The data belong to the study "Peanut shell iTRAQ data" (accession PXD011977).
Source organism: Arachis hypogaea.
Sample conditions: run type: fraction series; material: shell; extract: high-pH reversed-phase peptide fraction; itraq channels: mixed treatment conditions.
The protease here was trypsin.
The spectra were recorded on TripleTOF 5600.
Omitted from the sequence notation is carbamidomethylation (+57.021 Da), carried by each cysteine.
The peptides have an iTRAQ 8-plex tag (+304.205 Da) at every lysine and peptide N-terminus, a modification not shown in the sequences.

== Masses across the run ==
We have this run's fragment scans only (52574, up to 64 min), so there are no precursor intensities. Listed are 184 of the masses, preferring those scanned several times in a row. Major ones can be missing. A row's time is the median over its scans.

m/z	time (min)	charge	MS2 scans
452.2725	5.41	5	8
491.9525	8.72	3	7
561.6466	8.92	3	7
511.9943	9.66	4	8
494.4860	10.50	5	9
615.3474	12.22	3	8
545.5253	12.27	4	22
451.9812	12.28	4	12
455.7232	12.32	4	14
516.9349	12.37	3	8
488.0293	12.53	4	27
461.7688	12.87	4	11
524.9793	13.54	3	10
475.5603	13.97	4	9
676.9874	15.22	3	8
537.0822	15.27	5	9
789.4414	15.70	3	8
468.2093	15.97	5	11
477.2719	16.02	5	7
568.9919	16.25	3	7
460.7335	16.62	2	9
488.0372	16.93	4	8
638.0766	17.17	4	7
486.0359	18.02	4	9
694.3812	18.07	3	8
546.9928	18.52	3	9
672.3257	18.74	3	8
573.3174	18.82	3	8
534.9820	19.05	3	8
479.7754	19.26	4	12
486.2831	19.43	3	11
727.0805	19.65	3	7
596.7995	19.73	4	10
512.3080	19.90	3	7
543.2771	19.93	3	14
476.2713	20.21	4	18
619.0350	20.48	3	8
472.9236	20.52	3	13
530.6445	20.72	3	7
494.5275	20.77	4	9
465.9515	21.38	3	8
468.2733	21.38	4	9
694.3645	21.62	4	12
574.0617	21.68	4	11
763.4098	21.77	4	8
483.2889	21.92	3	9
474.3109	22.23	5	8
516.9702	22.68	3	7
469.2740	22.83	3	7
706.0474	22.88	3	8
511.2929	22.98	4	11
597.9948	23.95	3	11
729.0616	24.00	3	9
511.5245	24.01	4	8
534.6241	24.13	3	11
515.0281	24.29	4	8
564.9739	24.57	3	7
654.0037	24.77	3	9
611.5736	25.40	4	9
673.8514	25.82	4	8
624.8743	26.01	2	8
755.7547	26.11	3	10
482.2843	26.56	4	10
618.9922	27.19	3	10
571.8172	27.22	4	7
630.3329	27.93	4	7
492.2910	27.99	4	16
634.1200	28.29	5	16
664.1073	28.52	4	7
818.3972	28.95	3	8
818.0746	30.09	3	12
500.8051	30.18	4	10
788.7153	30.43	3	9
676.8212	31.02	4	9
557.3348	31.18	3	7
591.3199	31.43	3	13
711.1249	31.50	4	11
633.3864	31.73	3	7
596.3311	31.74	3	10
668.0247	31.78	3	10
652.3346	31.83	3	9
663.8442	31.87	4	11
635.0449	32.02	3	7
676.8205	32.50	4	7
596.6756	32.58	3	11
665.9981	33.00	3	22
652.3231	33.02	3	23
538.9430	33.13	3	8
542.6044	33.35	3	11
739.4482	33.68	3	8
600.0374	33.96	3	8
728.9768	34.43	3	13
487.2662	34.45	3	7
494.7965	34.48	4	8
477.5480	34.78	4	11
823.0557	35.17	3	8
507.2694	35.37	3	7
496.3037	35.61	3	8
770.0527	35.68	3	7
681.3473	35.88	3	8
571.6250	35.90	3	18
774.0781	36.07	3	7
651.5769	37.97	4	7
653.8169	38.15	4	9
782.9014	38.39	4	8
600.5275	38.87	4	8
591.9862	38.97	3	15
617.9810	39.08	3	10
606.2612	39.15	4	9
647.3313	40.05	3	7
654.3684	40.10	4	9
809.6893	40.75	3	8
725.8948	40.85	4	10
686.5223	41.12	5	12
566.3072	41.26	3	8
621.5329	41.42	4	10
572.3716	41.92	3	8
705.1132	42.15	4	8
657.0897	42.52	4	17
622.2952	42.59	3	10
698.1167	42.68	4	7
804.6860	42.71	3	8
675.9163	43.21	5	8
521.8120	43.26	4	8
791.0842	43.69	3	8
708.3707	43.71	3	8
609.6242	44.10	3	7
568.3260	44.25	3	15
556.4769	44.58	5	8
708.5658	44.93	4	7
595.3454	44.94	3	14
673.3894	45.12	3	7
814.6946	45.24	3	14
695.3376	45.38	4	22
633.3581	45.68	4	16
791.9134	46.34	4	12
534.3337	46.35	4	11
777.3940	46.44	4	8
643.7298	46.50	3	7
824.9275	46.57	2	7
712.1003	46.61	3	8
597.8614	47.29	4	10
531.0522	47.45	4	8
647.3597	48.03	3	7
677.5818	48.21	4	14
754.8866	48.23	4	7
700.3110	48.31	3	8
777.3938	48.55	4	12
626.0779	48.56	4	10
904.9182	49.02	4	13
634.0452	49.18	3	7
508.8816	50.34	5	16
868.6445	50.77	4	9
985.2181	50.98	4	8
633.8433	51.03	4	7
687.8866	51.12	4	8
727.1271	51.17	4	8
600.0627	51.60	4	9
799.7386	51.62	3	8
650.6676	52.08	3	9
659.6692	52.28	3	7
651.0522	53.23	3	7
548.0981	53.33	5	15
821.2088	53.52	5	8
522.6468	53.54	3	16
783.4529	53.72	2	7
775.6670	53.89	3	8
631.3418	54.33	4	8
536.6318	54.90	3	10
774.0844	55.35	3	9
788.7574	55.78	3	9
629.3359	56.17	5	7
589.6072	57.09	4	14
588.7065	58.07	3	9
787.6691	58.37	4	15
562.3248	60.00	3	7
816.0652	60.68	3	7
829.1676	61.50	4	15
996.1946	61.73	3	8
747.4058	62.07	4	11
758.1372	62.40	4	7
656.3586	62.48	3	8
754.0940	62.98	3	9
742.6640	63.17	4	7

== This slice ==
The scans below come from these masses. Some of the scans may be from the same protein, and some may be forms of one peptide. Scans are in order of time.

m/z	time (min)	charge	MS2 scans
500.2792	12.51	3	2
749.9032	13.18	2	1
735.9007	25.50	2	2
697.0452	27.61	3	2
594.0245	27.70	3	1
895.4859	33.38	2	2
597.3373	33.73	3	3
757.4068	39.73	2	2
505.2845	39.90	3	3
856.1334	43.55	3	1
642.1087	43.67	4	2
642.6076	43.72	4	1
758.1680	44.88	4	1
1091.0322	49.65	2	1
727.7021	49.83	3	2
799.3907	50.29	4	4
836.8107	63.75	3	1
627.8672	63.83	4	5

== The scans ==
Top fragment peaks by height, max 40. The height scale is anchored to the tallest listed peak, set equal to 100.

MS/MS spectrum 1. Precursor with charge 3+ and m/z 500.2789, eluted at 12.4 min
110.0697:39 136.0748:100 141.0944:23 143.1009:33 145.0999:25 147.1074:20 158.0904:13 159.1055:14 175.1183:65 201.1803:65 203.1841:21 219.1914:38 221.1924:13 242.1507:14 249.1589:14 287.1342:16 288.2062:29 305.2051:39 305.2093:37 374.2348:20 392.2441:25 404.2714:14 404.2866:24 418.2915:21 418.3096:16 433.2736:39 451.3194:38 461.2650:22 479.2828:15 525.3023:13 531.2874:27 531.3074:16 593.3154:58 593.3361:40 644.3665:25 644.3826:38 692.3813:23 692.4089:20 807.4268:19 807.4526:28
Best hit: SSNVYLQVER
Confidence: 0.99
Lower-ranked matches: -
Fragment annotation:
136.0748,imm Y
158.0904,y1-NH3
175.1183,y1
287.1342,y2-NH3
305.2093,whole tag
392.2441,b1
461.2650,b2-H2O
479.2828,b2
531.2874,y4
593.3154,b3
644.3665,y5
692.3813,b4
807.4268,y6

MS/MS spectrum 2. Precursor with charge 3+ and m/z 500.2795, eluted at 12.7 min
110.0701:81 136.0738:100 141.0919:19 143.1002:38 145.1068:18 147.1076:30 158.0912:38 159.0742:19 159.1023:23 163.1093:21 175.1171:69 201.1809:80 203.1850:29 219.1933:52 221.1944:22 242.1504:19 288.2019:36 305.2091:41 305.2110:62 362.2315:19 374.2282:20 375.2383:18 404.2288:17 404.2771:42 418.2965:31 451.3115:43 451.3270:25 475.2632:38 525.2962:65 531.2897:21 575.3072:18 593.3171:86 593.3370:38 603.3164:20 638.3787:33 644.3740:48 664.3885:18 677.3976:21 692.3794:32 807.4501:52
The same precursor as scan 1 and at about the same time. The peaks in common include scan 1's b3, b4, y1, y4 and y5.
Best hit: SSNVYLQVER
Confidence: 0.99
Lower-ranked matches: -
Fragment annotation:
136.0738,imm Y
158.0912,y1-NH3
175.1171,y1
305.2110,whole tag
404.2288,y6^2
531.2897,y4
575.3072,b3-H2O
593.3171,b3
644.3740,y5
692.3794,b4
807.4501,y6

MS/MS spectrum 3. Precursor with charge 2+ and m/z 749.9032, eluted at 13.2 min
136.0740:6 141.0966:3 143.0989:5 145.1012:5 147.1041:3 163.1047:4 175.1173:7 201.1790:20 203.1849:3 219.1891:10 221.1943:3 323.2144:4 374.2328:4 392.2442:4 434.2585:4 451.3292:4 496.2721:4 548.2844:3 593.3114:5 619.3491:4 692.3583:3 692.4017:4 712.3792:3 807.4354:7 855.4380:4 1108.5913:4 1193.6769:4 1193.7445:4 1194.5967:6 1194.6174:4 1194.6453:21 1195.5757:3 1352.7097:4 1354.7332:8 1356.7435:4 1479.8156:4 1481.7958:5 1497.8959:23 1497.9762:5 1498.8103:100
The same neutral mass as scan 1, in a different charge state. Recurring here: that scan's b1, b3, y1 and y6.
Best hit: SSNVYLQVER
Confidence: 0.90
Lower-ranked matches: -
Fragment annotation:
136.0740,imm Y
175.1173,y1
392.2442,b1
593.3114,b3
692.4017,b4
807.4354,y6
855.4380,b5
1498.8103,precursor

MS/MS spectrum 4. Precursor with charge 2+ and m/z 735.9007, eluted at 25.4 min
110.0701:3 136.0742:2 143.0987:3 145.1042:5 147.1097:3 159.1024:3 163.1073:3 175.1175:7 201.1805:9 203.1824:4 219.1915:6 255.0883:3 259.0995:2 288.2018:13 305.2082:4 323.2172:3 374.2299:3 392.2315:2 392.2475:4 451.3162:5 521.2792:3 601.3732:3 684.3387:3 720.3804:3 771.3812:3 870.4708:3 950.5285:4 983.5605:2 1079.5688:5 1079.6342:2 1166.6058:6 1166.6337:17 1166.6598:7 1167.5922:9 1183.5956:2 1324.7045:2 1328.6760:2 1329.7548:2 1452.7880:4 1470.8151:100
Best hit: SEYSVIAELR
Confidence: 0.99
Lower-ranked matches: -
Fragment annotation:
136.0742,imm Y
175.1175,y1
288.2018,y2
392.2475,b1
521.2792,b2
601.3732,y5
684.3387,b3
771.3812,b4
950.5285,y8
1079.5688,y9
1183.5956,b8

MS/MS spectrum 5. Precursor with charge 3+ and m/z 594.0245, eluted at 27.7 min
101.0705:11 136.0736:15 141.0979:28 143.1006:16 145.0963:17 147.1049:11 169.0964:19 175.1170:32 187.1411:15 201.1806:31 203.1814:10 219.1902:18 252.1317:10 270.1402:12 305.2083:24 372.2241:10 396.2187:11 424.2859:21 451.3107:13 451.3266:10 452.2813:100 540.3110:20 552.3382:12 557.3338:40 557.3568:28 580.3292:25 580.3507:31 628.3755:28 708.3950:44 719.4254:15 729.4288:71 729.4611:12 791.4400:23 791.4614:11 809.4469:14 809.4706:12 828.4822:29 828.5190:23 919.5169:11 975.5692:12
Best hit: unassigned

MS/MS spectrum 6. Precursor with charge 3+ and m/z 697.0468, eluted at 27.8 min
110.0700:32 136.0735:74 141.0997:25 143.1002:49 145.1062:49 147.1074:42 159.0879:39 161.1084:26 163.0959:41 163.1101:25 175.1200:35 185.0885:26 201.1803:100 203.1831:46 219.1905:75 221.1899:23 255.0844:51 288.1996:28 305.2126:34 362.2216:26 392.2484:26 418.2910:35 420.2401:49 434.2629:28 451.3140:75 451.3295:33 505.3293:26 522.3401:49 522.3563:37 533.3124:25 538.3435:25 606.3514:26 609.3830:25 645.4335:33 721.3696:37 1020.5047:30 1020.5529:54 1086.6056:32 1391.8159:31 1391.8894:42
Best hit: SVN[Deamidated]DLEGVVANYAK via the M+1 peak
Confidence: 0.45
Lower-ranked matches: -
Fragment annotation:
136.0735,imm Y
305.2126,whole tag
392.2484,b1
451.3140,y1
505.3293,y2-NH3
522.3563,y2
606.3514,b3
721.3696,b4
1020.5047,b7

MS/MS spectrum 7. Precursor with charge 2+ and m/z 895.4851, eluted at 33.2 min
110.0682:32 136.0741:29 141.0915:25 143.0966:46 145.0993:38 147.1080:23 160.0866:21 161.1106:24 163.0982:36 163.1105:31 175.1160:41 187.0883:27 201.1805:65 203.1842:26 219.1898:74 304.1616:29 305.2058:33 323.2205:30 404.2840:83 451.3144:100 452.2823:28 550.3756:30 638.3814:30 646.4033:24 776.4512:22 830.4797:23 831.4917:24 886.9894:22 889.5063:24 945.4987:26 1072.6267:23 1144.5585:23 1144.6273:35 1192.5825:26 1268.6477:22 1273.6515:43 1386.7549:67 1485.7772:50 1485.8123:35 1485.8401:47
Best hit: VIEAQDLLVENSR
Confidence: 0.99
Lower-ranked matches: -
Fragment annotation:
175.1160,y1
404.2840,b1
646.4033,b3
830.4797,y7
886.9894,precursor-NH3^2
945.4987,y8
1273.6515,y11

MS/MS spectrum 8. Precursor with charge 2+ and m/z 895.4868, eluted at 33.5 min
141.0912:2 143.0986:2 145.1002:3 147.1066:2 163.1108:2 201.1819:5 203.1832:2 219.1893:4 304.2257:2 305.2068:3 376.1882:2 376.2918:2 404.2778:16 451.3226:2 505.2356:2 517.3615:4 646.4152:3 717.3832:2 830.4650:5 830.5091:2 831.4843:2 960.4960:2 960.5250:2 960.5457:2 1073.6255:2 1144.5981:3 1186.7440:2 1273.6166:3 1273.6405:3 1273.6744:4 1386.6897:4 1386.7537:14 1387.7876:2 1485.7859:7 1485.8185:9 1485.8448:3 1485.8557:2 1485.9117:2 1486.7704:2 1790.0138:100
The same precursor as scan 7 and at about the same time. The peaks in common include scan 7's b1, b3, y7 and y11.
Best hit: VIEAQDLLVENSR
Confidence: 0.99
Lower-ranked matches: -
Fragment annotation:
376.1882,y3
376.2918,a1
404.2778,b1
505.2356,y4
517.3615,b2
646.4152,b3
717.3832,y6
830.4650,y7
960.5250,b6
1073.6255,b7
1144.5981,y10
1273.6405,y11
1386.6897,y12

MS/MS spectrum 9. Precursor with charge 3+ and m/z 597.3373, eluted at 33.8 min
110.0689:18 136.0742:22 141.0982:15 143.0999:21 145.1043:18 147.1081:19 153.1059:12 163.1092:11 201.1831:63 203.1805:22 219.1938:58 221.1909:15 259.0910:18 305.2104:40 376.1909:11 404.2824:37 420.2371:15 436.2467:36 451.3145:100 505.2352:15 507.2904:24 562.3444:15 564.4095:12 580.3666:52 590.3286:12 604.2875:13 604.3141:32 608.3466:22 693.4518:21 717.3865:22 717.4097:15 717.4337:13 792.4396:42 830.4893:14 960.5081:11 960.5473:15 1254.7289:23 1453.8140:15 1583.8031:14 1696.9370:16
Same neutral mass as scan 8, at another charge and at about the same time. Recurring here: that scan's b1, y3, y4 and y6.
Best hit: VIEAQDLLVENSR
Confidence: 0.99
Lower-ranked matches: -
Fragment annotation:
305.2104,whole tag
376.1909,y3
404.2824,b1
505.2352,y4
604.3141,y5
717.3865,y6
717.4337,b4
830.4893,y7
960.5473,b6

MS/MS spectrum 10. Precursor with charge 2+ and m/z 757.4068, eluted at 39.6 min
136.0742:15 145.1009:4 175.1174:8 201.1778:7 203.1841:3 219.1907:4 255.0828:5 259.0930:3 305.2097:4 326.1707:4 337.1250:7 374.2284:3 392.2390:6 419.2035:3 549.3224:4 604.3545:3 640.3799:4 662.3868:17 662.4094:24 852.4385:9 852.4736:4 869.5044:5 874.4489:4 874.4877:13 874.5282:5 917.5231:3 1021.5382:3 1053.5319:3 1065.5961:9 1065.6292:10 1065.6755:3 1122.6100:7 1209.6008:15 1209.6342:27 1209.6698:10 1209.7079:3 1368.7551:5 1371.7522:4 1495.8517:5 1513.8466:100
Best hit: STFPDLLNFR
Confidence: 0.50
Lower-ranked matches: STFPDLINFR, probability 0.50
Leucine and isoleucine cannot be told apart here.
Fragment annotation for the leading candidate:
175.1174,y1
326.1707,internal-PDL
392.2390,b1
419.2035,y3-NH3
549.3224,y4
662.4094,y5
852.4385,b5
874.4877,y7
1021.5382,y8
1122.6100,y9
1513.8466,precursor

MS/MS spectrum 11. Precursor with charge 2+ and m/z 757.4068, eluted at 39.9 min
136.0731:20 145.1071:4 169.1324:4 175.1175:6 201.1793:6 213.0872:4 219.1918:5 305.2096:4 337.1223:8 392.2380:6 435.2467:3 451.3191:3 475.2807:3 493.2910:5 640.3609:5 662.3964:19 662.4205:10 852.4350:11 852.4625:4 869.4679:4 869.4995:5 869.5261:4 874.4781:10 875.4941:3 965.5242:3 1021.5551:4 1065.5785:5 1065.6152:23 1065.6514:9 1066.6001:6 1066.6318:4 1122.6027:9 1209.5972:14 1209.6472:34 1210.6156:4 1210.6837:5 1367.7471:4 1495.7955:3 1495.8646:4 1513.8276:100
Best hit: STFPDLLNFR
Confidence: 0.50
Lower-ranked matches: STFPDLINFR, probability 0.50
Leucine and isoleucine cannot be told apart here.
Fragment annotation for the leading candidate:
175.1175,y1
305.2096,whole tag
392.2380,b1
475.2807,b2-H2O
493.2910,b2
640.3609,b3
662.3964,y5
852.4350,b5
874.4781,y7
965.5242,b6
1021.5551,y8
1122.6027,y9
1513.8276,precursor

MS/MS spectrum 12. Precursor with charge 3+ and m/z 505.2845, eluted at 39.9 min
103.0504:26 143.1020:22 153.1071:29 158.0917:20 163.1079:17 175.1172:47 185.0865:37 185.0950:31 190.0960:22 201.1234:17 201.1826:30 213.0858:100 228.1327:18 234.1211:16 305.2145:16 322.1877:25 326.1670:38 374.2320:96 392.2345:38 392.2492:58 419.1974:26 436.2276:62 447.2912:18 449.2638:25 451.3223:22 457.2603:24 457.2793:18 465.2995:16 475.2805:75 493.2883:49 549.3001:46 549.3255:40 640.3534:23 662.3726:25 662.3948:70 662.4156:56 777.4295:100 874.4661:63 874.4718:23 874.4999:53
Best hit: STFPDLLNFR
Confidence: 0.50
Lower-ranked matches: STFPDLINFR, probability 0.50
Leucine and isoleucine cannot be told apart here.
Fragment annotation for the leading candidate:
158.0917,y1-NH3
175.1172,y1
322.1877,y2
326.1670,internal-PDL
392.2492,b1
419.1974,y3-NH3
436.2276,y3
465.2995,a2
475.2805,b2-H2O
493.2883,b2
549.3001,y4
640.3534,b3
662.3948,y5
777.4295,y6
874.4718,y7

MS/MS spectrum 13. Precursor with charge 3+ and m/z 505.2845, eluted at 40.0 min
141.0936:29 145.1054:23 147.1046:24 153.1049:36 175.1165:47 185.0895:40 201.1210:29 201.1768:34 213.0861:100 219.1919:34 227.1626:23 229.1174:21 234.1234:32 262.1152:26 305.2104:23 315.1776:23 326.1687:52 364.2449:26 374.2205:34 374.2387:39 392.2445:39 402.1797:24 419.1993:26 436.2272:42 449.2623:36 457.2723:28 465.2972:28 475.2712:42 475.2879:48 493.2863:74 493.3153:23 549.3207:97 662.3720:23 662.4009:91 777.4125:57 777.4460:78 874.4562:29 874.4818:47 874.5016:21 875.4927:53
Best hit: STFPDLLNFR
Confidence: 0.50
Lower-ranked matches: STFPDLINFR, probability 0.50
Leucine and isoleucine cannot be told apart here.
Fragment annotation for the leading candidate:
175.1165,y1
305.2104,whole tag
326.1687,internal-PDL
364.2449,a1
392.2445,b1
419.1993,y3-NH3
436.2272,y3
465.2972,a2
475.2879,b2-H2O
493.2863,b2
549.3207,y4
662.4009,y5
777.4125,y6
874.4818,y7

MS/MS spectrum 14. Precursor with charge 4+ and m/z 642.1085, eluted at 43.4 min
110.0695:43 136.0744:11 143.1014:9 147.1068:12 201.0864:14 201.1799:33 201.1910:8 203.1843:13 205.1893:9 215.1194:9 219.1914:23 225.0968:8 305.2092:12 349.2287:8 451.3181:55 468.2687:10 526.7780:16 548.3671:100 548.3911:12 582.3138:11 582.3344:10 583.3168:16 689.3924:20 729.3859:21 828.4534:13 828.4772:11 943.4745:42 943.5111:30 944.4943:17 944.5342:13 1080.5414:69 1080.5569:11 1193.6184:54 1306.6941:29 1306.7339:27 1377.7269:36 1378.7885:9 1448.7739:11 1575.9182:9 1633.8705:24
Best hit: YNFVDHLLAAQGLAEAPK
Confidence: 0.99
Lower-ranked matches: -
Fragment annotation:
110.0695,imm H
136.0744,imm Y
201.0864,internal-AE
305.2092,whole tag
451.3181,y1
468.2687,b1
548.3671,y2
582.3138,b2
729.3859,b3
828.4534,b4
943.4745,b5
1080.5414,b6
1193.6184,b7
1306.6941,b8
1377.7269,b9
1448.7739,b10
1633.8705,b12

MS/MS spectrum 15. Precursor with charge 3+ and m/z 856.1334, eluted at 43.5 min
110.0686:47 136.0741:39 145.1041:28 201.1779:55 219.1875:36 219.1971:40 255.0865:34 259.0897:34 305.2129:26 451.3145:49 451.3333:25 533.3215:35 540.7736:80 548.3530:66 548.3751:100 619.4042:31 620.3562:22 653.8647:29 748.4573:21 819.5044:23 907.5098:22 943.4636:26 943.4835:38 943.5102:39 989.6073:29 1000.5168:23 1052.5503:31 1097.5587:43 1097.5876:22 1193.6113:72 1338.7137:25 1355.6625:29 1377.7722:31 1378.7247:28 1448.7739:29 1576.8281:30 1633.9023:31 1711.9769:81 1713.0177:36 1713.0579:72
Best hit: YNFVDHLLAAQGLAEAPK via the M+1 peak
Confidence: 0.90
Lower-ranked matches: YNFVDHLLAAQ[Deamidated]GLAEAPK, probability 0.10
A deamidated peptide is hard to tell from a heavier isotope of the unmodified one.
Fragment annotation for the leading candidate:
110.0686,imm H
136.0741,imm Y
305.2129,whole tag
451.3145,y1
540.7736,b6^2
548.3751,y2
619.4042,y3
653.8647,b8^2
748.4573,y4
943.4835,b5
989.6073,y7
1000.5168,b16-H2O^2
1193.6113,b7
1377.7722,b9
1448.7739,b10
1576.8281,b11

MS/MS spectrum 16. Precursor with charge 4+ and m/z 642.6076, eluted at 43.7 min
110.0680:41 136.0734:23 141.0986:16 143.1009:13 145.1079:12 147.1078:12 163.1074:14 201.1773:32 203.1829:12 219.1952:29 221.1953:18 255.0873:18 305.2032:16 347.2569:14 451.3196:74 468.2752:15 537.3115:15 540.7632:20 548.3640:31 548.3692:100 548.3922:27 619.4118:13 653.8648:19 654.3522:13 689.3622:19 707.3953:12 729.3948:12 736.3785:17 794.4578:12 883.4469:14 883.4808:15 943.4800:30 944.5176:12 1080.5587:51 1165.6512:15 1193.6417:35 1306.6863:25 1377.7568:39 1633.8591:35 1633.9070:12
Best hit: YNFVDHLLAAQGLAEAPK via the M+2 peak
Confidence: 0.95
Lower-ranked matches: -
Fragment annotation:
136.0734,imm Y
451.3196,y1
468.2752,b1
548.3692,y2
619.4118,y3
653.8648,b8^2
729.3948,b3
943.4800,b5
1080.5587,b6
1193.6417,b7
1306.6863,b8
1377.7568,b9
1633.8591,b12

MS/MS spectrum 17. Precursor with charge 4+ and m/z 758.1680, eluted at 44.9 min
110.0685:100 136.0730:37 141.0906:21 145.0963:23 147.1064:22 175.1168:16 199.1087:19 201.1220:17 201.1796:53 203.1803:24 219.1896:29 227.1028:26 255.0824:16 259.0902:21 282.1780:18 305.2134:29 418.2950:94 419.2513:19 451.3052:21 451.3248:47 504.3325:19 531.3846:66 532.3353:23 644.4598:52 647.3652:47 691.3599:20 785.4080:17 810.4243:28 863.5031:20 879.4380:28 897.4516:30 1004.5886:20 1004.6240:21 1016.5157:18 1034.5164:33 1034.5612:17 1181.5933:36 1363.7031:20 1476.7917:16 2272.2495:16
Best hit: NLDYSHFISLPLAIHPELVDK
Confidence: 0.99
Lower-ranked matches: -
Fragment annotation:
110.0685,imm H
136.0730,imm Y
199.1087,internal-PE-CO
201.1220,internal-IS
227.1028,internal-PE
282.1780,internal-PLA
305.2134,whole tag
419.2513,b1
451.3248,y1
532.3353,b2
647.3652,b3
691.3599,b9^2
810.4243,b4
879.4380,b5-H2O
897.4516,b5
1004.5886,y6
1016.5157,b6-H2O
1034.5164,b6
1181.5933,b7
1363.7031,b9-H2O
1476.7917,b10-H2O

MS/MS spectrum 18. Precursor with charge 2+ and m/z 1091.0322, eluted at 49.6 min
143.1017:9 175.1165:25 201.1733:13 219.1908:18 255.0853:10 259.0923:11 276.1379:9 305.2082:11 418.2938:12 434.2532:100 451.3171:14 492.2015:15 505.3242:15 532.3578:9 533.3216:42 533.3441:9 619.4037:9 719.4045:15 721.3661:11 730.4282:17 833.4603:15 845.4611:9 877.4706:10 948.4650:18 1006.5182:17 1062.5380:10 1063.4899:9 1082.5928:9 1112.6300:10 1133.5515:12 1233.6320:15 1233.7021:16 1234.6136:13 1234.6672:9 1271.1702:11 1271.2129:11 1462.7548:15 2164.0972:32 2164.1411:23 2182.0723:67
Best hit: EVWNDNLEEEFALIR
Confidence: 0.99
Lower-ranked matches: -
Fragment annotation:
175.1165,y1
259.0923,internal-EE
434.2532,b1
505.3242,a2
533.3216,b2
619.4037,y5
719.4045,b3
730.4282,y6-H2O
833.4603,b4
877.4706,y7
948.4650,b5
1006.5182,y8
1233.6320,y10

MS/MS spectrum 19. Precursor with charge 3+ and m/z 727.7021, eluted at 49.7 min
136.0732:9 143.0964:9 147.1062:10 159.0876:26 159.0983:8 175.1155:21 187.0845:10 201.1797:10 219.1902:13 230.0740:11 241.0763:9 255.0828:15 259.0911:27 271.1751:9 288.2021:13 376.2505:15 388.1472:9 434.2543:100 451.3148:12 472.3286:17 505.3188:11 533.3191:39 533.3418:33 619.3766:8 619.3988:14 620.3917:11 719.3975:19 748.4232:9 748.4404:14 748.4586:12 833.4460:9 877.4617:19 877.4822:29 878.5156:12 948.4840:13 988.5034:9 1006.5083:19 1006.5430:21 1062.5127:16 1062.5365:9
Same neutral mass as scan 18, in a different charge state and at about the same time. The peaks in common include that scan's b2, b3, b4, b5, y1, y5, y7 and y8.
Best hit: EVWNDNLEEEFALIR
Confidence: 0.99
Lower-ranked matches: -
Fragment annotation:
175.1155,y1
259.0911,internal-EE
271.1751,y2-NH3
288.2021,y2
434.2543,b1
472.3286,y4
505.3188,a2
533.3191,b2
619.3988,y5
719.3975,b3
748.4404,y6
833.4460,b4
877.4822,y7
948.4840,b5
988.5034,y8-H2O
1006.5083,y8
1062.5127,b6

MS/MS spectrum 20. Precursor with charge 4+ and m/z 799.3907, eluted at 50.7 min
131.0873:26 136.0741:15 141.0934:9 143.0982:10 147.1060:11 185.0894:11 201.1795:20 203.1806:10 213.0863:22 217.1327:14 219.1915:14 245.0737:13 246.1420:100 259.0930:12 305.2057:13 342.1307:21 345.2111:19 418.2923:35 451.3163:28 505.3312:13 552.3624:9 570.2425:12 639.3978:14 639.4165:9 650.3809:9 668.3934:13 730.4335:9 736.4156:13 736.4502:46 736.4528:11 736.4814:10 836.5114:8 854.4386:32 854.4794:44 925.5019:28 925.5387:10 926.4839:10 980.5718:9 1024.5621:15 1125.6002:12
Best hit: LSYADAVTPDELDEEFDPFPSTK
Confidence: 0.99
Lower-ranked matches: -
Fragment annotation:
136.0741,imm Y
342.1307,internal-PDE
418.2923,b1
451.3163,y1
505.3312,b2
552.3624,y2
570.2425,internal-PDELD
639.3978,y3
650.3809,b3-H2O
668.3934,b3
736.4502,y4
925.5019,b6
980.5718,y6
1024.5621,b7
1125.6002,b8

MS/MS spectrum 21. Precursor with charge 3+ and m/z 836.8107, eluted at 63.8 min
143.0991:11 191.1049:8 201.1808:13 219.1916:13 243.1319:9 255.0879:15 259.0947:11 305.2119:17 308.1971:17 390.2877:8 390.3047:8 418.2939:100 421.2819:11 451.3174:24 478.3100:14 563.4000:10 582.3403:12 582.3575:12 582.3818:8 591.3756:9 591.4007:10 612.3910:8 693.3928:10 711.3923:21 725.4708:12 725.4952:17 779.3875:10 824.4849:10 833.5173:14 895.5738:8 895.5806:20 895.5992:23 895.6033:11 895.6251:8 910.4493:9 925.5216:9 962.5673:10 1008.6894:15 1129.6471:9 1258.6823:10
Best hit: IPPIIGLLEEGFTIEMK
Confidence: 0.99
Lower-ranked matches: -
Fragment annotation:
243.1319,internal-LE
305.2119,whole tag
308.1971,internal-PPI
390.3047,a1
418.2939,b1
421.2819,internal-PPII
451.3174,y1
582.3575,y2
612.3910,b3
693.3928,y3-H2O
711.3923,y3
725.4952,b4
824.4849,y4
895.5992,b6
925.5216,y5
1008.6894,b7
1258.6823,y8

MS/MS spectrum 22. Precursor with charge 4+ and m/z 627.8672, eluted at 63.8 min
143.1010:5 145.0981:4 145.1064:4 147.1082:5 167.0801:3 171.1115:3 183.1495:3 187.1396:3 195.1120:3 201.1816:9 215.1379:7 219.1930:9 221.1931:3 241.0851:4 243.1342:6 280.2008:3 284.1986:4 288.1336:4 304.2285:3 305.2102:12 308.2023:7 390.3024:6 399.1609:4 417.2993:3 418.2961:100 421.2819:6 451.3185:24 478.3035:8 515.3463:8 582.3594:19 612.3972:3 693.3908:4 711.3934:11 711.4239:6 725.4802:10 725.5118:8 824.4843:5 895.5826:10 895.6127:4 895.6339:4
Same neutral mass as scan 21, in a different charge state and at about the same time. Shared peaks include scan 21's b1, b3, b4, b6, y1, y2, y3 and y4.
Best hit: IPPIIGLLEEGFTIEMK
Confidence: 0.99
Lower-ranked matches: -
Fragment annotation:
171.1115,internal-IG
195.1120,internal-PP
215.1379,internal-TI
243.1342,internal-LE
305.2102,whole tag
390.3024,a1
418.2961,b1
451.3185,y1
515.3463,b2
582.3594,y2
612.3972,b3
693.3908,y3-H2O
711.3934,y3
725.4802,b4
824.4843,y4
895.5826,b6

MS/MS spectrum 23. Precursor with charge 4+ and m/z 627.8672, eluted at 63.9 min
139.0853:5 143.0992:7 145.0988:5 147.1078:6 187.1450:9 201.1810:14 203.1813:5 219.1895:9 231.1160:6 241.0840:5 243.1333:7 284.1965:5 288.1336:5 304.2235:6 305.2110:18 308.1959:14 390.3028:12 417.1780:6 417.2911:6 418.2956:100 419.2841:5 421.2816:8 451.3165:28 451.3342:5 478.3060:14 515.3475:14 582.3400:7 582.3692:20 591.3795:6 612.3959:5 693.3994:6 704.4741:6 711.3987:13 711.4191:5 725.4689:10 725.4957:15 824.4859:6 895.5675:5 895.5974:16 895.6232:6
The same precursor as scan 22 and at about the same time. Shared peaks include that scan's b2, b3, b4, b6, y1, y2, y3 and y4.
Best hit: IPPIIGLLEEGFTIEMK
Confidence: 0.99
Lower-ranked matches: -
Fragment annotation:
243.1333,internal-LE
284.1965,internal-IIG
305.2110,whole tag
308.1959,internal-PPI
390.3028,a1
418.2956,b1
421.2816,internal-PPII
451.3165,y1
515.3475,b2
582.3692,y2
612.3959,b3
693.3994,y3-H2O
711.3987,y3
725.4957,b4
824.4859,y4
895.5974,b6

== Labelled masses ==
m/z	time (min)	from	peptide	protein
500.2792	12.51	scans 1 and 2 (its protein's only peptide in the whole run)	SSNVYLQVER	GPI transamidase component PIG-T (A0A444XFQ6) (rests on one peptide)
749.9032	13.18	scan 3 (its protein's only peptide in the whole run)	SSNVYLQVER	GPI transamidase component PIG-T (A0A444XFQ6) (rests on one peptide)
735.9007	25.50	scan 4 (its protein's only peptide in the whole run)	SEYSVIAELR	Protein FAM91A1 (A0A445DKT4) (rests on one peptide)
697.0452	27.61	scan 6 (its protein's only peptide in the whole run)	SVN[Deamidated]DLEGVVANYAK via the M+1 peak (only a guess)	Alpha-glucosidase (A0A444WPN3), if the peptide is right (rests on one peptide)
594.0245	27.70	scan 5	not assigned	-
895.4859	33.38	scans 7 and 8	VIEAQDLLVENSR	C2 domain-containing protein (A0A445EJ13)
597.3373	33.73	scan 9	VIEAQDLLVENSR	C2 domain-containing protein (A0A445EJ13)
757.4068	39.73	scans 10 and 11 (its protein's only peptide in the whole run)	STFPDLLNFR (I or L uncertain)	Uncharacterized protein (A0A444ZFR5) (rests on one peptide)
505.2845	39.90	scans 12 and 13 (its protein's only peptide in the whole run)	STFPDLLNFR (I or L uncertain)	Uncharacterized protein (A0A444ZFR5) (rests on one peptide)
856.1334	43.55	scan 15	YNFVDHLLAAQGLAEAPK via the M+1 peak	cytokinin dehydrogenase (A0A445ENX5)
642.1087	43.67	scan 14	YNFVDHLLAAQGLAEAPK	cytokinin dehydrogenase (A0A445ENX5)
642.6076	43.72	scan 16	YNFVDHLLAAQGLAEAPK via the M+2 peak	cytokinin dehydrogenase (A0A445ENX5)
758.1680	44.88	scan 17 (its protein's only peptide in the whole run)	NLDYSHFISLPLAIHPELVDK	K Homology domain-containing protein (A0A445CID4) (rests on one peptide)
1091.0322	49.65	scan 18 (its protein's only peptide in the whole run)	EVWNDNLEEEFALIR	poly(A)-specific ribonuclease (A0A445B4V6) (rests on one peptide)
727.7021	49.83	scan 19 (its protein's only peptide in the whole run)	EVWNDNLEEEFALIR	poly(A)-specific ribonuclease (A0A445B4V6) (rests on one peptide)
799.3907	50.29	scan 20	LSYADAVTPDELDEEFDPFPSTK	C2 domain-containing protein (A0A445EJ13)
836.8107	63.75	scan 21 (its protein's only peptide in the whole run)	IPPIIGLLEEGFTIEMK	Uncharacterized protein (A0A445D3G2) (rests on one peptide)
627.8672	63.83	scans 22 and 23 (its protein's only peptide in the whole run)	IPPIIGLLEEGFTIEMK	Uncharacterized protein (A0A445D3G2) (rests on one peptide)

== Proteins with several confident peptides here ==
- Scans 7, 8, 9 and 20: 2 peptides of C2 domain-containing protein (Ahy_A02g010083, A0A445EJ13). These scans cover residues 437-449 and 879-901 of its 1005 residues.